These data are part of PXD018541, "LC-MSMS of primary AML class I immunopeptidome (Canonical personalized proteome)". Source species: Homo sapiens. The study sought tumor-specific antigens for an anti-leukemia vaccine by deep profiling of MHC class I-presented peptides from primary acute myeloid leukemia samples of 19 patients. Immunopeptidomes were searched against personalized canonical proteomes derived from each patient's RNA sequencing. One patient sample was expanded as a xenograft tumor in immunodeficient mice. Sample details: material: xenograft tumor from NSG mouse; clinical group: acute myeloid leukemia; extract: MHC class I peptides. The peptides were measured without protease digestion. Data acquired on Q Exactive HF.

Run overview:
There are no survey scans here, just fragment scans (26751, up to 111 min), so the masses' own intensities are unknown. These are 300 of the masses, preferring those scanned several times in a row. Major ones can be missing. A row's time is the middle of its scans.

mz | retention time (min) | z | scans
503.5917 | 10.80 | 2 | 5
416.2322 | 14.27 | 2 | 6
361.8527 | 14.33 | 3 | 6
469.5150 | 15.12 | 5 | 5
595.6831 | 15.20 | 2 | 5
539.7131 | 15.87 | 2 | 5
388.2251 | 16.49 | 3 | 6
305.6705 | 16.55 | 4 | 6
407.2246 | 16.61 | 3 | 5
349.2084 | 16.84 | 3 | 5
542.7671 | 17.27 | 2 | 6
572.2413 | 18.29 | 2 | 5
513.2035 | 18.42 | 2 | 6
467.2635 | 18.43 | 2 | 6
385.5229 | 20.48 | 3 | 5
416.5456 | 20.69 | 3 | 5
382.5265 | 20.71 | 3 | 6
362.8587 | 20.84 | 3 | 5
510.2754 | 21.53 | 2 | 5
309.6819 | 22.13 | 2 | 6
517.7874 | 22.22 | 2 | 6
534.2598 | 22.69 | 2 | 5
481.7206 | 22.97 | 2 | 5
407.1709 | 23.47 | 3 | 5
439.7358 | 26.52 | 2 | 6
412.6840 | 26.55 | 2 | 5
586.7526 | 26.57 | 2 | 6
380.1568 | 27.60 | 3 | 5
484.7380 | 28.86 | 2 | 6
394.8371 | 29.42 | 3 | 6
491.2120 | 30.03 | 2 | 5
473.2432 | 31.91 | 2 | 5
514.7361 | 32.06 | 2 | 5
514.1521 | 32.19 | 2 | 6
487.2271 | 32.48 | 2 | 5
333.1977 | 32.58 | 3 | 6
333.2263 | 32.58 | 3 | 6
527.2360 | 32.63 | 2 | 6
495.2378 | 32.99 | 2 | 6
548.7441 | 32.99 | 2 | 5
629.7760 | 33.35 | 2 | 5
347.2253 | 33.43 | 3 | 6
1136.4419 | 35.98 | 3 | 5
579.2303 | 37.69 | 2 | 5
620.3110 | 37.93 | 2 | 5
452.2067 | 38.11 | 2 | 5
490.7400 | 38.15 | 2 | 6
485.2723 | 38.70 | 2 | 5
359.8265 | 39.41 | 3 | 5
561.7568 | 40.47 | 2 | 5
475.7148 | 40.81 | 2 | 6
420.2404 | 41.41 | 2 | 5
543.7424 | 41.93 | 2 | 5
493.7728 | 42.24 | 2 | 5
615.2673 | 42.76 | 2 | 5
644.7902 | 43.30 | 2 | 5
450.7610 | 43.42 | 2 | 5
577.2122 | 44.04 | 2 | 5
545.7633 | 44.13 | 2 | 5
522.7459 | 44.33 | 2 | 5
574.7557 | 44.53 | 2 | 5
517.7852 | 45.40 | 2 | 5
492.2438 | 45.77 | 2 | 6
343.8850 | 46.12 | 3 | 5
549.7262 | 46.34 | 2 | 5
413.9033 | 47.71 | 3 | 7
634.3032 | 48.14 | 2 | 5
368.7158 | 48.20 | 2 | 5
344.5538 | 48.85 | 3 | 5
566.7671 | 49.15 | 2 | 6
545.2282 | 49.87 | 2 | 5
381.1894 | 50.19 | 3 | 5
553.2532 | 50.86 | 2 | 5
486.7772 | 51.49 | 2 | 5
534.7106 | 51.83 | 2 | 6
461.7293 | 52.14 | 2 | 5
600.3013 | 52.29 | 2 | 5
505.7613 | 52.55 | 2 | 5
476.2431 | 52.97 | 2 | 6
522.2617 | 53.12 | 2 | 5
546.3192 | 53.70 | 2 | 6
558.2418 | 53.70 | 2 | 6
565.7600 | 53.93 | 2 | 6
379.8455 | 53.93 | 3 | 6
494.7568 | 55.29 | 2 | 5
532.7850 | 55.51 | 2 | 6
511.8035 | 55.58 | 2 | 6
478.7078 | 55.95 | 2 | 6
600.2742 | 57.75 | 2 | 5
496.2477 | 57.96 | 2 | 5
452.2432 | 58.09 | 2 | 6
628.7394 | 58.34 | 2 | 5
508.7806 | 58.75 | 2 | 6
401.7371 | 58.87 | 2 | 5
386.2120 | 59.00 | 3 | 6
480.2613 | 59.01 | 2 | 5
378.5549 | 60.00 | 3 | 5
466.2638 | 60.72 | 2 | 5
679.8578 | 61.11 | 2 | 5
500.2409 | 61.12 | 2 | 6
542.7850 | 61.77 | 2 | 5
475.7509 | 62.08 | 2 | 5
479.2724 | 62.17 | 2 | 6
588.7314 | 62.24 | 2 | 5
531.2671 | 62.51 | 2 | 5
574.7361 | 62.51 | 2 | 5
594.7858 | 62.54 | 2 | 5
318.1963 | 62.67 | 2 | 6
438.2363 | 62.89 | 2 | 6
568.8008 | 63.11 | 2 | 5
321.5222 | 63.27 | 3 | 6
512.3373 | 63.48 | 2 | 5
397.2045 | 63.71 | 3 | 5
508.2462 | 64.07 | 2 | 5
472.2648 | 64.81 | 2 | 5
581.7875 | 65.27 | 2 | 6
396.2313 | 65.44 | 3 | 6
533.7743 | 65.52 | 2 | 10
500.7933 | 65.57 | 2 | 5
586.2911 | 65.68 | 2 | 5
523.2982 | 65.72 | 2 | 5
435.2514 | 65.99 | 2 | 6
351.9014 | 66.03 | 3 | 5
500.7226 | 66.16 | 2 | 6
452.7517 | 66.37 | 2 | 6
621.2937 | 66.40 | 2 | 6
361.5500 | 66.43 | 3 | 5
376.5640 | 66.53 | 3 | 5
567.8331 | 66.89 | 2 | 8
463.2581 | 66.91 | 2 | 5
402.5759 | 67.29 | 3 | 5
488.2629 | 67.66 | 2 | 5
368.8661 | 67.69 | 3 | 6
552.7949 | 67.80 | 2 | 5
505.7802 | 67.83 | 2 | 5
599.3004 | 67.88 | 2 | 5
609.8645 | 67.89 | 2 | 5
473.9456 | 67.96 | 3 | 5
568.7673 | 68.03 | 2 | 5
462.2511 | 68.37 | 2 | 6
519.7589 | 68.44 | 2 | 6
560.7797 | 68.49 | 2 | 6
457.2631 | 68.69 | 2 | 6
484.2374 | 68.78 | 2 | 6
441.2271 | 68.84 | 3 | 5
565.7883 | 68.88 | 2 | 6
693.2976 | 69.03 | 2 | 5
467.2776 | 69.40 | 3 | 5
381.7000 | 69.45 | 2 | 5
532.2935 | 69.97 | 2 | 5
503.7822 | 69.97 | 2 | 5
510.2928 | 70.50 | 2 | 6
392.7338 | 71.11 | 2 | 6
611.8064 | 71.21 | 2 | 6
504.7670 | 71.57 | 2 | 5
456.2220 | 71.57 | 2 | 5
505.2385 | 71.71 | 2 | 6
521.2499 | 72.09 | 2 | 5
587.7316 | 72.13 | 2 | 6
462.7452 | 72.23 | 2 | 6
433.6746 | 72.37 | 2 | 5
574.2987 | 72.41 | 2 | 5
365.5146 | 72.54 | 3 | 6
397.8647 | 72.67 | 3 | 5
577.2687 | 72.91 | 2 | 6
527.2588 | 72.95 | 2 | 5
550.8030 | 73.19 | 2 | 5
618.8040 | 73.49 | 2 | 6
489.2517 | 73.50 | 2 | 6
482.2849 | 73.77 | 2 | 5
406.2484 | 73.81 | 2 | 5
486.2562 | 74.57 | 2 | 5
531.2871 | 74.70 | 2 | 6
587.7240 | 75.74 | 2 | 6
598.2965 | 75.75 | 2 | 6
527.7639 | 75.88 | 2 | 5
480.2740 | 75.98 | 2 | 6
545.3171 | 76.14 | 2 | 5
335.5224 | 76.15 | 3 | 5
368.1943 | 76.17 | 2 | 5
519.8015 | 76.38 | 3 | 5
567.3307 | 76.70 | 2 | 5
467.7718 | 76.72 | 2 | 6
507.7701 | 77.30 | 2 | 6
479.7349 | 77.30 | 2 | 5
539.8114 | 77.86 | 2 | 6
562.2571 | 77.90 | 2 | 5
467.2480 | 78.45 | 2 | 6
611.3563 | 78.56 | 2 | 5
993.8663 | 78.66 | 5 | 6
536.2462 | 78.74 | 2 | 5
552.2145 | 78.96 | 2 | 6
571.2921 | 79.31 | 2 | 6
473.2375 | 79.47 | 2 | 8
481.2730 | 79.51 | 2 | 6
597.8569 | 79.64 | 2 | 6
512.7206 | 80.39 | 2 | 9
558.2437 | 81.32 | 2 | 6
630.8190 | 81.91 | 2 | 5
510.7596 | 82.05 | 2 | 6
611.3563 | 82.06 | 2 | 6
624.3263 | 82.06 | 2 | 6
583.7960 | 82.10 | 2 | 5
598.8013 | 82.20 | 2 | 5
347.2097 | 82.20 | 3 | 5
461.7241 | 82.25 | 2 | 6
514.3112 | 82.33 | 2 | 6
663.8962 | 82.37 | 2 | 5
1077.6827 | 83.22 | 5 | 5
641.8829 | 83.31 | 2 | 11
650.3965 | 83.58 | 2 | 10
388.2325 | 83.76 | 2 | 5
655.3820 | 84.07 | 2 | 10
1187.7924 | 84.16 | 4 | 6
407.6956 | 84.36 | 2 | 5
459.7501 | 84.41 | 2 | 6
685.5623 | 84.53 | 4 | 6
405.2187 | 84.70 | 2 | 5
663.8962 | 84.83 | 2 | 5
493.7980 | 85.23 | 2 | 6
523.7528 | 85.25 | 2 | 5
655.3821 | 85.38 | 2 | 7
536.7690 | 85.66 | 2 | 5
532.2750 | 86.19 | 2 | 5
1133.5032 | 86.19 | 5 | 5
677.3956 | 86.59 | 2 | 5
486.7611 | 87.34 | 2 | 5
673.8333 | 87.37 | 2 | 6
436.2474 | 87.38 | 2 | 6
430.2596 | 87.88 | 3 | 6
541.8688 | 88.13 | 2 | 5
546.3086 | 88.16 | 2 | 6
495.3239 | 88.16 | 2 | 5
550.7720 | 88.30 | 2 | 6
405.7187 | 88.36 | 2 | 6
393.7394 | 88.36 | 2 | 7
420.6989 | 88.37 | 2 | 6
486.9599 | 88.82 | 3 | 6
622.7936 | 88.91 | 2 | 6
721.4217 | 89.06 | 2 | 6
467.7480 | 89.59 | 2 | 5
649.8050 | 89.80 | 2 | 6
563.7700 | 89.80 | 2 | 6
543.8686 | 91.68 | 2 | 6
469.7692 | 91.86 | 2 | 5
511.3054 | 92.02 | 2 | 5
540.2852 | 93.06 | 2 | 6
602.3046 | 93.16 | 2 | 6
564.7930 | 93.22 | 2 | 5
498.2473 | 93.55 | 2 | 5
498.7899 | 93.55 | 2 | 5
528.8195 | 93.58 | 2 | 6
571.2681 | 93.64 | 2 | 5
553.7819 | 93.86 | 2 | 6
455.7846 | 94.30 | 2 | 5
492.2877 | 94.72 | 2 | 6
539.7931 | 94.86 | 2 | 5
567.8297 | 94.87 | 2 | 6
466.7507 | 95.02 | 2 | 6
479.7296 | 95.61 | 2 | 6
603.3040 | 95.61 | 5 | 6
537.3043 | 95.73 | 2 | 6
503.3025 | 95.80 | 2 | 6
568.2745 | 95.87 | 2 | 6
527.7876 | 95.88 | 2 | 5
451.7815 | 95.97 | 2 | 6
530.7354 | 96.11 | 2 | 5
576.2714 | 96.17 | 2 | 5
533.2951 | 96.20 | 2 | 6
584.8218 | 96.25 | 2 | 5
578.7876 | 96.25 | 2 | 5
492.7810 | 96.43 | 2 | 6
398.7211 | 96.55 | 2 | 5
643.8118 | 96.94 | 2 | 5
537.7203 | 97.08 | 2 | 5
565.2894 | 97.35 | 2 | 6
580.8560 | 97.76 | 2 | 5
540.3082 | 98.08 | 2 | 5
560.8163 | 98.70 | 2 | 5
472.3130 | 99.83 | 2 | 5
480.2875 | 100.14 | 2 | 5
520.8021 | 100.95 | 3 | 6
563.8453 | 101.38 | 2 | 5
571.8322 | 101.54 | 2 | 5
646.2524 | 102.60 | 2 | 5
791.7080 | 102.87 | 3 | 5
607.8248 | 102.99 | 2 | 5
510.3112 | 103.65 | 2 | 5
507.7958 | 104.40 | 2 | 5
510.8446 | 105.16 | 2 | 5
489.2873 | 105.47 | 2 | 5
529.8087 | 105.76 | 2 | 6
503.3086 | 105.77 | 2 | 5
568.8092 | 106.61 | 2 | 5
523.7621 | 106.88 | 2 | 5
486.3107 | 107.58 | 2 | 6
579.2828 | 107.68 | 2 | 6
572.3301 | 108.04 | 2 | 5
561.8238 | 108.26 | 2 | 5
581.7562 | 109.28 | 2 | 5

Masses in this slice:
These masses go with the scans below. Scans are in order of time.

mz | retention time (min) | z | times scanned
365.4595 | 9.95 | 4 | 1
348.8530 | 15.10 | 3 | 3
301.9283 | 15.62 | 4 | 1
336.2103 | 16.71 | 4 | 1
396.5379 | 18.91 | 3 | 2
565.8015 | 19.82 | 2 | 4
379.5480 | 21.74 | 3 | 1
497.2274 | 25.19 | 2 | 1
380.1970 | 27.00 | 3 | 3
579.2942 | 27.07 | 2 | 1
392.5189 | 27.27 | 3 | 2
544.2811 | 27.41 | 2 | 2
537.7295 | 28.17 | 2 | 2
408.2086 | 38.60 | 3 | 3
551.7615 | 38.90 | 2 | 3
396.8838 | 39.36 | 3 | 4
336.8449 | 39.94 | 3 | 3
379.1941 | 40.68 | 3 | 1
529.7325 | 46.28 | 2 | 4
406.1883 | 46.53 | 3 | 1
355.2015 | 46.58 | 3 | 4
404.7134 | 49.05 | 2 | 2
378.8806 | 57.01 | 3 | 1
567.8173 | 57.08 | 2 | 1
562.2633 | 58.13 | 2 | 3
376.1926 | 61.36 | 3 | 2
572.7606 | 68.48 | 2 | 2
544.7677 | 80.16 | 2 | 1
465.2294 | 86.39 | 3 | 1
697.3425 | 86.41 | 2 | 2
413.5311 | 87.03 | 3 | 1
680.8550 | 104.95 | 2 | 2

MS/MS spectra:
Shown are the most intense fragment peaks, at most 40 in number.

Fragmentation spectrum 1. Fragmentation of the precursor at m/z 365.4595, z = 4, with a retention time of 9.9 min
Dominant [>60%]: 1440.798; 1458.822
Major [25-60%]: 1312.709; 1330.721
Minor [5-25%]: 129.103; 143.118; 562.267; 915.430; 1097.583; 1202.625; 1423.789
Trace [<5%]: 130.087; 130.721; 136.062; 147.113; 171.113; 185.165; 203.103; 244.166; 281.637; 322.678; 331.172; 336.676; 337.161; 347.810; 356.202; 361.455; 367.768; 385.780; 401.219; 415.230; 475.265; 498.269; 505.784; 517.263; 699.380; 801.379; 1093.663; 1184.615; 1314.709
Best match: RRTEEENLRKK, 0.90
Interpreted peaks: 129.10 y1-H2O | 130.09 y1-NH3 | 147.11 y1 | 336.68 b5²⁺ | 801.38 b6 | 915.43 b7 | 1184.62 b9 | 1312.71 b10 | 1458.82 precursor

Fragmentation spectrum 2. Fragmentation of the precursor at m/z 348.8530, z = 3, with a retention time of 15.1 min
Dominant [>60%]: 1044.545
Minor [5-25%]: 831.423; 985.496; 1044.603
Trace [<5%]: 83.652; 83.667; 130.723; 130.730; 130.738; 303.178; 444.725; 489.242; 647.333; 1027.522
Best match: WRGRADGAR, 0.90
Interpreted peaks: 303.18 y3 | 489.24 y5 | 1044.55 precursor

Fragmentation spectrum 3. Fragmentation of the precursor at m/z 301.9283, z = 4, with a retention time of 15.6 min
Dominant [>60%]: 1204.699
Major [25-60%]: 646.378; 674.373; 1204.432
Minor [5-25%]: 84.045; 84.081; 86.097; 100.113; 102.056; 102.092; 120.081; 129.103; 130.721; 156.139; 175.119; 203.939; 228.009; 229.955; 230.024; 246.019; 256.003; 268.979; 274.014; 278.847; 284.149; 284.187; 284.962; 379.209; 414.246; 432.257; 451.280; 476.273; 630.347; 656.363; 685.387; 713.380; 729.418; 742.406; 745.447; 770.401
Best match: RRYPTVEKR, 0.99
Interpreted peaks: 84.05 immonium E-H2O | 84.08 immonium K-NH3 | 102.06 immonium E | 175.12 y1 | 414.25 y3-H2O | 432.26 y3 | 476.27 b3 | 646.38 a5 | 656.36 b5-H2O | 674.37 b5 | 729.42 y6

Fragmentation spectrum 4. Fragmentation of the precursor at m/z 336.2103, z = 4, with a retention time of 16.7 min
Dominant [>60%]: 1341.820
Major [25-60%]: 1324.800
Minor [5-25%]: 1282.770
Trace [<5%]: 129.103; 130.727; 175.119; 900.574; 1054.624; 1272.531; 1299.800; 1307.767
Best match: RRESIKQRLR, 0.90
Interpreted peaks: 175.12 y1 | 900.57 y7 | 1054.62 b8 | 1341.82 precursor

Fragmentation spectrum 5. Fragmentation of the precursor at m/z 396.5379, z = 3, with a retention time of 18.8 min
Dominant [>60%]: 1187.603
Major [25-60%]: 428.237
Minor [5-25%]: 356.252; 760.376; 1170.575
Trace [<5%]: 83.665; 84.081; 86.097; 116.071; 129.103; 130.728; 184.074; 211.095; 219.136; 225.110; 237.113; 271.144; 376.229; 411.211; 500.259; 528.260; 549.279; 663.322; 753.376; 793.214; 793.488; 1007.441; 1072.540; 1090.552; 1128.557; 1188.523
Best match: RRDPNNYRP, 0.99
Interpreted peaks: 116.07 y1 | 411.21 b3-NH3 | 428.24 b3 | 528.26 b8-NH3²⁺ | 549.28 y4 | 663.32 y5 | 753.38 b6 | 760.38 y6 | 1072.54 b8 | 1187.60 precursor

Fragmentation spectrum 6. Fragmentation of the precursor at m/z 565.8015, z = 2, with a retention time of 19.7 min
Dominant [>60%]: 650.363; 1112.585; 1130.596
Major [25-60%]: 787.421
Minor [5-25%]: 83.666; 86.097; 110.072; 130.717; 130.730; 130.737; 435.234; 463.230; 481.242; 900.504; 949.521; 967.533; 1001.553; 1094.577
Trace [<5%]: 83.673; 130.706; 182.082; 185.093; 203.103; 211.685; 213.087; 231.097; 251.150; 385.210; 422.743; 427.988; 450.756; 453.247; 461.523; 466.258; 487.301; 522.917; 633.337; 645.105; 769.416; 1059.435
Best match: ETIHPRKSY, 0.99
Interpreted peaks: 86.10 immonium L/I | 110.07 immonium H | 182.08 y1 | 203.10 a2 | 213.09 b2-H2O | 231.10 b2 | 251.15 internal IH | 385.21 y6-H2O²⁺ | 422.74 b7-H2O²⁺ | 450.76 y7²⁺ | 453.25 a4 | 463.23 b4-H2O | 466.26 b8-H2O²⁺ | 481.24 b4 | 633.34 y5-NH3 | 650.36 y5 | 769.42 y6-H2O | 787.42 y6 | 900.50 y7 | 949.52 b8 | 1001.55 y8 | 1130.60 precursor

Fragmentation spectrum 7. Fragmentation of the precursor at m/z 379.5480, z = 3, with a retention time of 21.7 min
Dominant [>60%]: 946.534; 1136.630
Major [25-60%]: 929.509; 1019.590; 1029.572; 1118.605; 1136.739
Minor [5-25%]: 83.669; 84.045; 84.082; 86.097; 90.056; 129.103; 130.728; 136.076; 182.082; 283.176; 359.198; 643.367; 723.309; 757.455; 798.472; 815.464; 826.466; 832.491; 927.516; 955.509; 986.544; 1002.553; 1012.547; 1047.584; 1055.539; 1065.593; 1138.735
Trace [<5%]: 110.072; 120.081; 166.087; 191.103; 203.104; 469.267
Best match: RRRLSYNTA, 0.90
Interpreted peaks: 86.10 immonium L/I | 90.06 y1 | 136.08 immonium Y | 191.10 y2 | 815.46 b6-NH3 | 832.49 b6 | 929.51 b7-NH3 | 946.53 b7 | 1019.59 a8 | 1029.57 b8-H2O | 1047.58 b8 | 1136.63 precursor

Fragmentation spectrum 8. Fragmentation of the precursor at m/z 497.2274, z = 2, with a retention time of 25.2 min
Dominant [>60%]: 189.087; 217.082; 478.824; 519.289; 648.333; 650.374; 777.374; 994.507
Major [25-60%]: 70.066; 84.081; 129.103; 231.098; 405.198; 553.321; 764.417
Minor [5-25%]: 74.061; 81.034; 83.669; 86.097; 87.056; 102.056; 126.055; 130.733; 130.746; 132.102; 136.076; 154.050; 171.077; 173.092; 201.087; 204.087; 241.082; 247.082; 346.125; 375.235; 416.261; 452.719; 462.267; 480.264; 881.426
Best match: SEEEGSSRL, 0.99
Interpreted peaks: 86.10 immonium L/I | 102.06 immonium E | 132.10 y1 | 189.09 a2 | 217.08 b2 | 346.13 b3 | 375.24 y3 | 462.27 y4 | 519.29 y5 | 648.33 y6 | 777.37 y7
Likely co-fragmented peptide: TENPHGARL (2+), giving 231.10 b2 | 416.26 y4 | 553.32 y5 | 650.37 y6 | 764.42 y7

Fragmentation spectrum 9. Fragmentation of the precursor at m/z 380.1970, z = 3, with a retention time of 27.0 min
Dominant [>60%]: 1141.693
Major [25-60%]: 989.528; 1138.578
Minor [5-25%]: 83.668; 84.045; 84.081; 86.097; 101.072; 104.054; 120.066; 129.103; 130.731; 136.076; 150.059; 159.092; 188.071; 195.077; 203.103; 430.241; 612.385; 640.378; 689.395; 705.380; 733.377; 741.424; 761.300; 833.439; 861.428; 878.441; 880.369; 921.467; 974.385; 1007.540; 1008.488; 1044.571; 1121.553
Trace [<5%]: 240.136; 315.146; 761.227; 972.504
Best match: RREGFSQKM, 0.50
Interpreted peaks: 84.05 immonium E-H2O | 84.08 immonium K-NH3 | 101.07 immonium Q | 104.05 immonium M | 150.06 y1 | 705.38 a6 | 733.38 b6 | 833.44 a7 | 861.43 b7 | 972.50 b8-NH3 | 989.53 b8 | 1138.58 precursor

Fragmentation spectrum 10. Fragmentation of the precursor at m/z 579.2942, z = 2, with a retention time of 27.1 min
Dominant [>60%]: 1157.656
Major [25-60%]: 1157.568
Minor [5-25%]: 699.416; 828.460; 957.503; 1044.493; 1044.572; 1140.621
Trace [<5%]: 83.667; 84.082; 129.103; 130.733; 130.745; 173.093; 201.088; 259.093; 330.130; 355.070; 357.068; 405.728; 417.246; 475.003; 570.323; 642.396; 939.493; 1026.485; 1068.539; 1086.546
Best match: AEEEGPKREL, 0.99
Interpreted peaks: 84.08 immonium K-NH3 | 173.09 a2 | 201.09 b2 | 330.13 b3 | 405.73 y7-H2O²⁺ | 417.25 y3 | 642.40 y5 | 699.42 y6 | 828.46 y7 | 939.49 y8-H2O | 957.50 y8 | 1026.49 b9 | 1068.54 y9-H2O | 1086.55 y9

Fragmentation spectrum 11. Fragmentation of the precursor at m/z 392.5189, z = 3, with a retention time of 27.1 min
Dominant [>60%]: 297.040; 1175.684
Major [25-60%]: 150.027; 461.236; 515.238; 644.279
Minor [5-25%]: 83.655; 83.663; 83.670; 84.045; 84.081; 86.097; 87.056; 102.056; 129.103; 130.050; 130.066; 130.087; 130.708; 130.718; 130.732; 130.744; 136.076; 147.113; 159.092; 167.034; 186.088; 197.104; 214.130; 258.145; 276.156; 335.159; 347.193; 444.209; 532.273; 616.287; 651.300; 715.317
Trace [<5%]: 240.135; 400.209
Best match: GRWDEANAEK, 0.99
Interpreted peaks: 84.05 immonium E-H2O | 84.08 immonium K-NH3 | 87.06 immonium N | 102.06 immonium E | 129.10 y1-H2O | 130.09 y1-NH3 | 147.11 y1 | 159.09 immonium W | 186.09 internal AN | 197.10 b2-NH3 | 214.13 b2 | 258.15 y2-H2O | 276.16 y2 | 347.19 y3 | 400.21 b3 | 444.21 y4-NH3 | 461.24 y4 | 515.24 b4 | 532.27 y5 | 616.29 a5 | 644.28 b5 | 715.32 b6

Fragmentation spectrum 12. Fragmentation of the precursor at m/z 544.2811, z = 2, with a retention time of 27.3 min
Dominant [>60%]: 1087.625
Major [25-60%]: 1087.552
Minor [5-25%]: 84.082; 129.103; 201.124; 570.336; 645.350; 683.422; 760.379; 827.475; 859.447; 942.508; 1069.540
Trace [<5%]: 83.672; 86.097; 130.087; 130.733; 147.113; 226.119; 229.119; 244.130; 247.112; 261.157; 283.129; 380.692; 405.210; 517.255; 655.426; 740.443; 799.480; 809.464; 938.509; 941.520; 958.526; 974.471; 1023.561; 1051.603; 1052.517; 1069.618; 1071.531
Best match: EVVDKRNPM, 0.99
Interpreted peaks: 84.08 immonium K-NH3 | 201.12 a2 | 229.12 b2 | 247.11 y2 | 380.69 y6²⁺ | 517.26 y4 | 645.35 y5 | 760.38 y6 | 859.45 y7 | 938.51 b8 | 958.53 y8 | 1087.55 precursor

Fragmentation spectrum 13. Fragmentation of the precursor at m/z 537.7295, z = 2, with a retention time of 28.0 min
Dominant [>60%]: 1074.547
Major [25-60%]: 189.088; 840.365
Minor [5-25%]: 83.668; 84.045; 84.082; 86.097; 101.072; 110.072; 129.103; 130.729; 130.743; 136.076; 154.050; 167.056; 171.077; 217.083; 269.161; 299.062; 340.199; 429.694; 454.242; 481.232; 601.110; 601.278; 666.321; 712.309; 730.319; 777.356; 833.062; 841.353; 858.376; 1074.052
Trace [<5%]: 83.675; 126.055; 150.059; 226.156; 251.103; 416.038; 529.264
Best match: SEQEM(+15.99)NAHL, 0.99
Interpreted peaks: 84.05 immonium E-H2O | 86.10 immonium L/I | 101.07 immonium Q | 110.07 immonium H | 189.09 a2 | 217.08 b2 | 269.16 y2 | 340.20 y3 | 429.69 y7²⁺ | 454.24 y4 | 601.28 y5 | 666.32 y6-CH4SO | 712.31 y6-H2O | 730.32 y6 | 840.37 y7-H2O | 841.35 y7-NH3 | 858.38 y7

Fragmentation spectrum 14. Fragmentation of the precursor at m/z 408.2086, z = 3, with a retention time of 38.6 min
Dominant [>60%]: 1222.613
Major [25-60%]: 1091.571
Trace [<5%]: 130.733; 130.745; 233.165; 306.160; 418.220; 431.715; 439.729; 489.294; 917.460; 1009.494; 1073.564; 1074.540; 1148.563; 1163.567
Best match: GRFGVERDRM, 0.90
Interpreted peaks: 306.16 y2 | 418.22 b4 | 431.72 y7²⁺ | 917.46 b8 | 1009.49 y8 | 1073.56 b9 | 1148.56 y9-NH3 | 1222.61 precursor

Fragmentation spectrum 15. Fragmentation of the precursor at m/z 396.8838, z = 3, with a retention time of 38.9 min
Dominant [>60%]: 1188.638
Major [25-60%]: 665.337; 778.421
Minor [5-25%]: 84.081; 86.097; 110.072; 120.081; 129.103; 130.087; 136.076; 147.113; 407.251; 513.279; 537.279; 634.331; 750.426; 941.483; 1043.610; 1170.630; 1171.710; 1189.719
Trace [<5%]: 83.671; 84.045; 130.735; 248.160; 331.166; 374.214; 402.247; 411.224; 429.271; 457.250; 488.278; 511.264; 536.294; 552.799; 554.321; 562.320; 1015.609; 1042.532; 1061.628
Best match: HRLEELYTK, 0.99
Interpreted peaks: 84.05 immonium E-H2O | 84.08 immonium K-NH3 | 86.10 immonium L/I | 110.07 immonium H | 129.10 y1-H2O | 130.09 y1-NH3 | 136.08 immonium Y | 147.11 y1 | 248.16 y2 | 407.25 b3 | 411.22 y3 | 536.29 b4 | 665.34 b5 | 750.43 a6 | 778.42 b6 | 941.48 b7 | 1042.53 b8 | 1188.64 precursor

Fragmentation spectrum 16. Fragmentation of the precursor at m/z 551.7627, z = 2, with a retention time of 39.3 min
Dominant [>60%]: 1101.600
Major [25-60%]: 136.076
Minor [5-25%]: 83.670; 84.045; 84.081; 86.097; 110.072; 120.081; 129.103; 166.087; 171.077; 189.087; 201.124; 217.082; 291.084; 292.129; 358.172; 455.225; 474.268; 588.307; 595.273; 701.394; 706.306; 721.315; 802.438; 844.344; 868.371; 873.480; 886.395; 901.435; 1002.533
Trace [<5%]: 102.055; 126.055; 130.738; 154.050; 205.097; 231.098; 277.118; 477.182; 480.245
Best match: KELESHSSW, 0.90
Interpreted peaks: 84.05 immonium E-H2O | 84.08 immonium K-NH3 | 86.10 immonium L/I | 102.06 immonium E | 110.07 immonium H | 205.10 y1 | 292.13 y2

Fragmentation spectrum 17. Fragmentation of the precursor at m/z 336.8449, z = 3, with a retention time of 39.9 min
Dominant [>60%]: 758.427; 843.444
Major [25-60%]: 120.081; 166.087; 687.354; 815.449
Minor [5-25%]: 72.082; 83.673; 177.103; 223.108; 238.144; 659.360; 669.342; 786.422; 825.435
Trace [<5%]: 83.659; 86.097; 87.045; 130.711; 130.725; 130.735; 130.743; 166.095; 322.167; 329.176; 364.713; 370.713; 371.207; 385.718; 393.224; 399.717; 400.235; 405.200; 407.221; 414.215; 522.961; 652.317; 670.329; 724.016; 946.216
Best match: REGRTSVGF, 0.90
Interpreted peaks: 72.08 immonium V | 120.08 immonium F | 166.09 y1 | 223.11 y2 | 659.36 a6 | 669.34 b6-H2O | 670.33 b6-NH3 | 687.35 b6 | 758.43 a7 | 786.42 b7 | 815.45 a8 | 825.44 b8-H2O | 843.44 b8

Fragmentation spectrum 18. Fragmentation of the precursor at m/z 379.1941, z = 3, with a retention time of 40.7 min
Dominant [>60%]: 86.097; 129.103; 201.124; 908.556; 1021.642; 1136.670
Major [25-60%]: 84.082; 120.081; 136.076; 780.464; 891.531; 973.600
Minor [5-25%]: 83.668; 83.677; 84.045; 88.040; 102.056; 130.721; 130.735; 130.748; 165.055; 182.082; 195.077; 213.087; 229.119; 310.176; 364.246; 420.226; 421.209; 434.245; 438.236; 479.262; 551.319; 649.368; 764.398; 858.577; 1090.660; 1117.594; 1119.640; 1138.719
Best match: EEIDSKVKGM, 0.90
Interpreted peaks: 84.05 immonium E-H2O | 84.08 immonium K-NH3 | 86.10 immonium L/I | 88.04 immonium D | 102.06 a1 | 434.25 y4 | 649.37 y6 | 764.40 y7
Likely co-fragmented peptide: DLKTKIQKY (3+), giving 182.08 y1 | 229.12 b2 | 310.18 y2 | 438.24 y3 | 551.32 y4 | 780.46 y6 | 908.56 y7 | 1021.64 y8

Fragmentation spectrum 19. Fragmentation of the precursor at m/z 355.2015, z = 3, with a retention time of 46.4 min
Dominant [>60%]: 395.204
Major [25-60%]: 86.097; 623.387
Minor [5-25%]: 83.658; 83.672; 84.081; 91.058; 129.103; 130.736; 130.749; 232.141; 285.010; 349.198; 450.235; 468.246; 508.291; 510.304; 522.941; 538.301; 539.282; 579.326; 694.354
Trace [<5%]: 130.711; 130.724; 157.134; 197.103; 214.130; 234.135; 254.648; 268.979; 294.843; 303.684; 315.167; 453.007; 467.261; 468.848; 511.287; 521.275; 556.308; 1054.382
Best match: KEGQLLRGY, 0.98
Interpreted peaks: 84.08 immonium K-NH3 | 86.10 immonium L/I | 214.13 internal RG | 254.65 y4²⁺ | 315.17 b3 | 349.20 precursor-H2O³⁺ | 395.20 y3 | 468.25 y8²⁺ | 508.29 y4 | 538.30 b5-H2O | 539.28 b5-NH3 | 556.31 b5

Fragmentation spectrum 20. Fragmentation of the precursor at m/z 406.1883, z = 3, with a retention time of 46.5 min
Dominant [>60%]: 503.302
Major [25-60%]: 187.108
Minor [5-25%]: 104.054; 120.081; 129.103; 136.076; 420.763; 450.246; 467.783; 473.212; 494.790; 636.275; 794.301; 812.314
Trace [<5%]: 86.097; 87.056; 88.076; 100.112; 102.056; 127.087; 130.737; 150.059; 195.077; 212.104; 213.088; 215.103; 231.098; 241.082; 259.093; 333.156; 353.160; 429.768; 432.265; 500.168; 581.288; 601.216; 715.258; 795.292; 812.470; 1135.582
Best match: NRSDYMFQR, 0.90
Interpreted peaks: 87.06 a1 | 104.05 immonium M | 120.08 immonium F | 136.08 immonium Y | 450.25 y3 | 473.21 b4 | 581.29 y4 | 636.28 b5

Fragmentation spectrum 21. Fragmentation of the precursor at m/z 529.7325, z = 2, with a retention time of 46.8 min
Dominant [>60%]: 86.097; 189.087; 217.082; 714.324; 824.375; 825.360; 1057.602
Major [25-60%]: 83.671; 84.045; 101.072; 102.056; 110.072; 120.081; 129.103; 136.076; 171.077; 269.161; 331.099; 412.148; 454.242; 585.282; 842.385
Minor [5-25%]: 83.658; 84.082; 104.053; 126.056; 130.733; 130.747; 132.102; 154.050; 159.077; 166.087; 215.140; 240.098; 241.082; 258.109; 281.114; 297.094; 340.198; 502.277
Compared with scan 13, this peptide measures about 15.99 Da lighter. Recurring here: scan 13's b2, y2, y3 and y4. Shifted by that mass: that scan's y5 to 585.28, y6 to 714.32, y7 to 842.39.
Best match: SEQEMNAHL, 0.99
Interpreted peaks: 84.05 immonium E-H2O | 86.10 immonium L/I | 101.07 immonium Q | 102.06 immonium E | 104.05 immonium M | 110.07 immonium H | 132.10 y1 | 189.09 a2 | 217.08 b2 | 240.10 internal EQ-H2O | 258.11 internal EQ | 269.16 y2 | 340.20 y3 | 454.24 y4 | 585.28 y5 | 714.32 y6 | 824.38 y7-H2O | 825.36 y7-NH3 | 842.39 y7

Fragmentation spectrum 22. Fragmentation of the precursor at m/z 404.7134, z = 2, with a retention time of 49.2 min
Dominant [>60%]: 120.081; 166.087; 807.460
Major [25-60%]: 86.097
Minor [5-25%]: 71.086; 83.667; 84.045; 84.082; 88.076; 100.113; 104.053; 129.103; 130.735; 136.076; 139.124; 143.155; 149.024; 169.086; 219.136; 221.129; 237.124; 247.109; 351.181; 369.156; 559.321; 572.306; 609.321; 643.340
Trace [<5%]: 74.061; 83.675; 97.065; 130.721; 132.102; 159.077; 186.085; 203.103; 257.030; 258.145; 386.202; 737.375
Best match: KEGVSAAF, 0.85
Interpreted peaks: 84.05 immonium E-H2O | 84.08 immonium K-NH3 | 120.08 immonium F | 166.09 y1 | 237.12 y2 | 258.15 b2 | 572.31 b6 | 643.34 b7

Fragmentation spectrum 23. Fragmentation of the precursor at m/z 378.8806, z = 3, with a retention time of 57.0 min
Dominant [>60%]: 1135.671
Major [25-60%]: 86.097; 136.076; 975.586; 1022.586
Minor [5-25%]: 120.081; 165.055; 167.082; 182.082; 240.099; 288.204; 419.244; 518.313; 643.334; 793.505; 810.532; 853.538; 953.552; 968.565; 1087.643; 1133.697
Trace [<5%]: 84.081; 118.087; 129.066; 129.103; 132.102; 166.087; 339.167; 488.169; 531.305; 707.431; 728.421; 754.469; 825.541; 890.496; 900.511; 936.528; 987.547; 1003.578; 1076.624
Best match: GRIKVNGIDY, 0.60
Interpreted peaks: 84.08 immonium K-NH3 | 86.10 immonium L/I | 136.08 immonium Y | 182.08 y1 | 707.43 b7-H2O | 936.53 b9-NH3 | 953.55 b9

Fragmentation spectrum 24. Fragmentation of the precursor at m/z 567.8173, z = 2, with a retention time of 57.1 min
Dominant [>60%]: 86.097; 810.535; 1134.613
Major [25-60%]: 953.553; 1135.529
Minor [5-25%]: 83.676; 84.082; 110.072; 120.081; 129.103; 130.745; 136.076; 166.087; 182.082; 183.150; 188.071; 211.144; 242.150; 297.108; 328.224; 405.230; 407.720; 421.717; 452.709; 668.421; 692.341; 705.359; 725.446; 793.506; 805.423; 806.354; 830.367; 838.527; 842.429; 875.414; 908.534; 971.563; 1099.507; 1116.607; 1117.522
Best match: GRIKVNGIDY, 0.90
Interpreted peaks: 84.08 immonium K-NH3 | 86.10 immonium L/I | 136.08 immonium Y | 182.08 y1 | 297.11 y2 | 668.42 b6 | 725.45 b7 | 810.54 a8 | 838.53 b8 | 953.55 b9

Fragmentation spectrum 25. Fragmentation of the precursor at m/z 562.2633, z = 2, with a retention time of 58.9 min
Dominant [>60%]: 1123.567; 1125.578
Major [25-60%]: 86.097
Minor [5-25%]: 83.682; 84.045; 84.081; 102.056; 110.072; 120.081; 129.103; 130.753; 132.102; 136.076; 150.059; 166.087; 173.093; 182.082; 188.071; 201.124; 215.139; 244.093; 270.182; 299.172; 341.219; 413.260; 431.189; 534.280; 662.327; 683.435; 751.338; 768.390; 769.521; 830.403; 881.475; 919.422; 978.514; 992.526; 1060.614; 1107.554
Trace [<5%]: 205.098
Best match: RESYSQPAW, 0.80
Interpreted peaks: 84.05 immonium E-H2O | 102.06 immonium E | 136.08 immonium Y | 205.10 y1 | 751.34 b6 | 919.42 b8

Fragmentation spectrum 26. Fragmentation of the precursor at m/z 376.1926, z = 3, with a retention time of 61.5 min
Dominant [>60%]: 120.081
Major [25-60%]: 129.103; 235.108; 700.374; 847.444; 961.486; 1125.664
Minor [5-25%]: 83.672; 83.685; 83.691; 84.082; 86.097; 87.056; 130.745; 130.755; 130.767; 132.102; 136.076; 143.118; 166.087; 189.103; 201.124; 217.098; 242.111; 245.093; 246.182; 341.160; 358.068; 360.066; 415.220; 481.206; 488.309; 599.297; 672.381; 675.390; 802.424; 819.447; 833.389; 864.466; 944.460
Best match: KEQRGTFNF, 0.75
Interpreted peaks: 84.08 immonium K-NH3 | 87.06 immonium N | 120.08 immonium F | 166.09 y1 | 415.22 b7-H2O²⁺ | 672.38 a6 | 700.37 b6 | 819.45 a7 | 847.44 b7 | 944.46 b8-NH3 | 961.49 b8

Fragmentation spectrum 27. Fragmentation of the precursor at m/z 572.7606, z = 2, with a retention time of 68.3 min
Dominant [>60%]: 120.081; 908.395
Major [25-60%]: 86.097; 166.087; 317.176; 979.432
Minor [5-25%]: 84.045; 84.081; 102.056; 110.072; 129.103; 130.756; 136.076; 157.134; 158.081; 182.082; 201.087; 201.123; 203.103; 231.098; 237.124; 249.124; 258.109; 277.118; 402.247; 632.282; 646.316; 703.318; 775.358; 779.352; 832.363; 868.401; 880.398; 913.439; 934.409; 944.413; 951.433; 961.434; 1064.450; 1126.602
Best match: FETRMNEAF, 0.98
Interpreted peaks: 84.05 immonium E-H2O | 102.06 immonium E | 120.08 immonium F | 166.09 y1 | 201.09 internal EA | 203.10 internal ET-CO | 231.10 internal ET | 237.12 y2 | 249.12 a2 | 277.12 b2 | 779.35 b6 | 868.40 y7 | 880.40 a7 | 908.40 b7 | 951.43 a8 | 979.43 b8

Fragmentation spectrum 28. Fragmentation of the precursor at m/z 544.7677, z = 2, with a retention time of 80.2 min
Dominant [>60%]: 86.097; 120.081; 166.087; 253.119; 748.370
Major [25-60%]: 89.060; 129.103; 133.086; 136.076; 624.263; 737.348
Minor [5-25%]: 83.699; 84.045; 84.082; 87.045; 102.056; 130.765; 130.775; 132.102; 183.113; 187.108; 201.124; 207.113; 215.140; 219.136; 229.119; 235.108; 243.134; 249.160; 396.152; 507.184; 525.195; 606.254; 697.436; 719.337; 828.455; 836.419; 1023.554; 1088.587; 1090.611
Best match: EEHEVIVSF, 0.99
Interpreted peaks: 84.05 immonium E-H2O | 86.10 immonium L/I | 102.06 a1 | 120.08 immonium F | 166.09 y1 | 187.11 internal VS | 201.12 internal EV-CO | 229.12 internal EV | 235.11 y2-H2O | 253.12 y2 | 396.15 b3 | 507.18 b4-H2O | 525.20 b4 | 606.25 b5-H2O | 624.26 b5 | 719.34 b6-H2O | 737.35 b6 | 836.42 b7

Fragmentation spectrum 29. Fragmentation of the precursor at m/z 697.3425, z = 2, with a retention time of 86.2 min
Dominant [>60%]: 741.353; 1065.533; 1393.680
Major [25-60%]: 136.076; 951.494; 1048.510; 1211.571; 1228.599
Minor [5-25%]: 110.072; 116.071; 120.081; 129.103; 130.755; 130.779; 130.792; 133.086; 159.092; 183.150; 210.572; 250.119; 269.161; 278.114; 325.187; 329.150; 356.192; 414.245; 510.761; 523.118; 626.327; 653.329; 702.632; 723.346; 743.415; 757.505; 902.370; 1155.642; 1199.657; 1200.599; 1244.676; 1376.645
Best match: REKPDDPLNYF, 0.99
Interpreted peaks: 120.08 immonium F | 136.08 immonium Y | 250.12 internal NY-CO | 278.11 internal NY | 325.19 internal PLN | 329.15 y2 | 414.25 b3 | 626.33 b5 | 653.33 y5 | 723.35 b6-H2O | 741.35 b6 | 951.49 b8 | 1048.51 b9-NH3 | 1065.53 b9 | 1200.60 a10 | 1211.57 b10-NH3 | 1228.60 b10 | 1393.68 precursor

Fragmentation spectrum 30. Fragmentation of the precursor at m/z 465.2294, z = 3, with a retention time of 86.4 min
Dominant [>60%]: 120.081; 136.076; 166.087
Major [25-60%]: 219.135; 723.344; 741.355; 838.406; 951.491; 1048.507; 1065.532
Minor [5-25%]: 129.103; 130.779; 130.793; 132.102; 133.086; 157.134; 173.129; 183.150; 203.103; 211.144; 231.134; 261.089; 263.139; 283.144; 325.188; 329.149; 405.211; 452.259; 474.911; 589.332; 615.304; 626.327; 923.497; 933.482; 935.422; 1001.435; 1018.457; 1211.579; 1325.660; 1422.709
Same neutral mass as scan 29, at another charge and at about the same time. The peaks in common include scan 29's b5, b6, b8, b9 and y2.
Best match: REKPDDPLNYF, 0.99
Interpreted peaks: 120.08 immonium F | 136.08 immonium Y | 166.09 y1 | 183.15 internal PL-CO | 211.14 internal PL | 325.19 internal PLN | 329.15 y2 | 626.33 b5 | 723.34 b6-H2O | 741.36 b6 | 838.41 b7 | 923.50 a8 | 933.48 b8-H2O | 951.49 b8 | 1048.51 b9-NH3 | 1065.53 b9 | 1211.58 b10-NH3

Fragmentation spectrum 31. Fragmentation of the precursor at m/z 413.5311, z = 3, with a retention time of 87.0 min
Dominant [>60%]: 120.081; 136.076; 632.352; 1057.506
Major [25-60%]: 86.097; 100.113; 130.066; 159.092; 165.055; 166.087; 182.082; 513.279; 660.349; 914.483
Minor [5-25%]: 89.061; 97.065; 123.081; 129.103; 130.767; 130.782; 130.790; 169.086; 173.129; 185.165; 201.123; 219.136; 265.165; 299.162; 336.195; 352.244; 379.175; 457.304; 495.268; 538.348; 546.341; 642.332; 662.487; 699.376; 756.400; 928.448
Best match: KRMPWGWDY, 0.90
Interpreted peaks: 136.08 immonium Y | 159.09 immonium W | 182.08 y1 | 699.38 b5 | 756.40 b6 | 1057.51 b8

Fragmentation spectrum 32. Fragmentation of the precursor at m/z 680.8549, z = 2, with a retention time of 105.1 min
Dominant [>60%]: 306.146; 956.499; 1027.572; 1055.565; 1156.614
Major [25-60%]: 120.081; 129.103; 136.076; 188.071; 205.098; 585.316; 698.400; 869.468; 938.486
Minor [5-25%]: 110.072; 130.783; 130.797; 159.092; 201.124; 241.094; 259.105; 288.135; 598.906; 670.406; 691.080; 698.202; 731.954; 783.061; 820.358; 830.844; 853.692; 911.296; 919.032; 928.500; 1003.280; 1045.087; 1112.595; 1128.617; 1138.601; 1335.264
Best match: REWLIGNSVTW, 0.99
Interpreted peaks: 159.09 immonium W | 201.12 internal VT | 205.10 y1 | 241.09 internal GNS-H2O | 259.11 internal GNS | 288.14 y2-H2O | 306.15 y2 | 585.32 b4 | 670.41 a5 | 698.40 b5 | 869.47 b7 | 928.50 a8 | 938.49 b8-H2O | 956.50 b8 | 1027.57 a9 | 1055.57 b9 | 1128.62 a10 | 1138.60 b10-H2O | 1156.61 b10

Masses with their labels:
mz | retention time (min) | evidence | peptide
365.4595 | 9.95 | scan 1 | RRTEEENLRKK
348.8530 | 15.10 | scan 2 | WRGRADGAR
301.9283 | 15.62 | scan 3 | RRYPTVEKR
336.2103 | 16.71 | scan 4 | RRESIKQRLR
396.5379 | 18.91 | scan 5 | RRDPNNYRP
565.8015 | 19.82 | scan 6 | ETIHPRKSY
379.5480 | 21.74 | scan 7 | RRRLSYNTA
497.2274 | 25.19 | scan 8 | SEEEGSSRL
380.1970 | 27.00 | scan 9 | RREGFSQKM (uncertain)
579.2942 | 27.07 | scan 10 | AEEEGPKREL
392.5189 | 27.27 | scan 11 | GRWDEANAEK
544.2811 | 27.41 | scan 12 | EVVDKRNPM
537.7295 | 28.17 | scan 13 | SEQEM(+15.99)NAHL
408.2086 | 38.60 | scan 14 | GRFGVERDRM
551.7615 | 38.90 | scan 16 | KELESHSSW
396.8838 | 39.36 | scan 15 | HRLEELYTK
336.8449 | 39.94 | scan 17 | REGRTSVGF
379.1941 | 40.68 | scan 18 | EEIDSKVKGM
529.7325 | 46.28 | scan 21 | SEQEMNAHL
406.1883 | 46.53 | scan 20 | NRSDYMFQR
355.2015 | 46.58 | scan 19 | KEGQLLRGY
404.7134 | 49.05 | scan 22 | KEGVSAAF
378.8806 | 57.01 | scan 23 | GRIKVNGIDY (uncertain)
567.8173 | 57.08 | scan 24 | GRIKVNGIDY
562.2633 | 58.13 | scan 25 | RESYSQPAW (uncertain)
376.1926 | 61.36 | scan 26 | KEQRGTFNF (uncertain)
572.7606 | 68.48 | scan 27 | FETRMNEAF
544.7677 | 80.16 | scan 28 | EEHEVIVSF
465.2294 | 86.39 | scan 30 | REKPDDPLNYF
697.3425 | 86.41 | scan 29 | REKPDDPLNYF
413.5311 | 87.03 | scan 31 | KRMPWGWDY
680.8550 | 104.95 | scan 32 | REWLIGNSVTW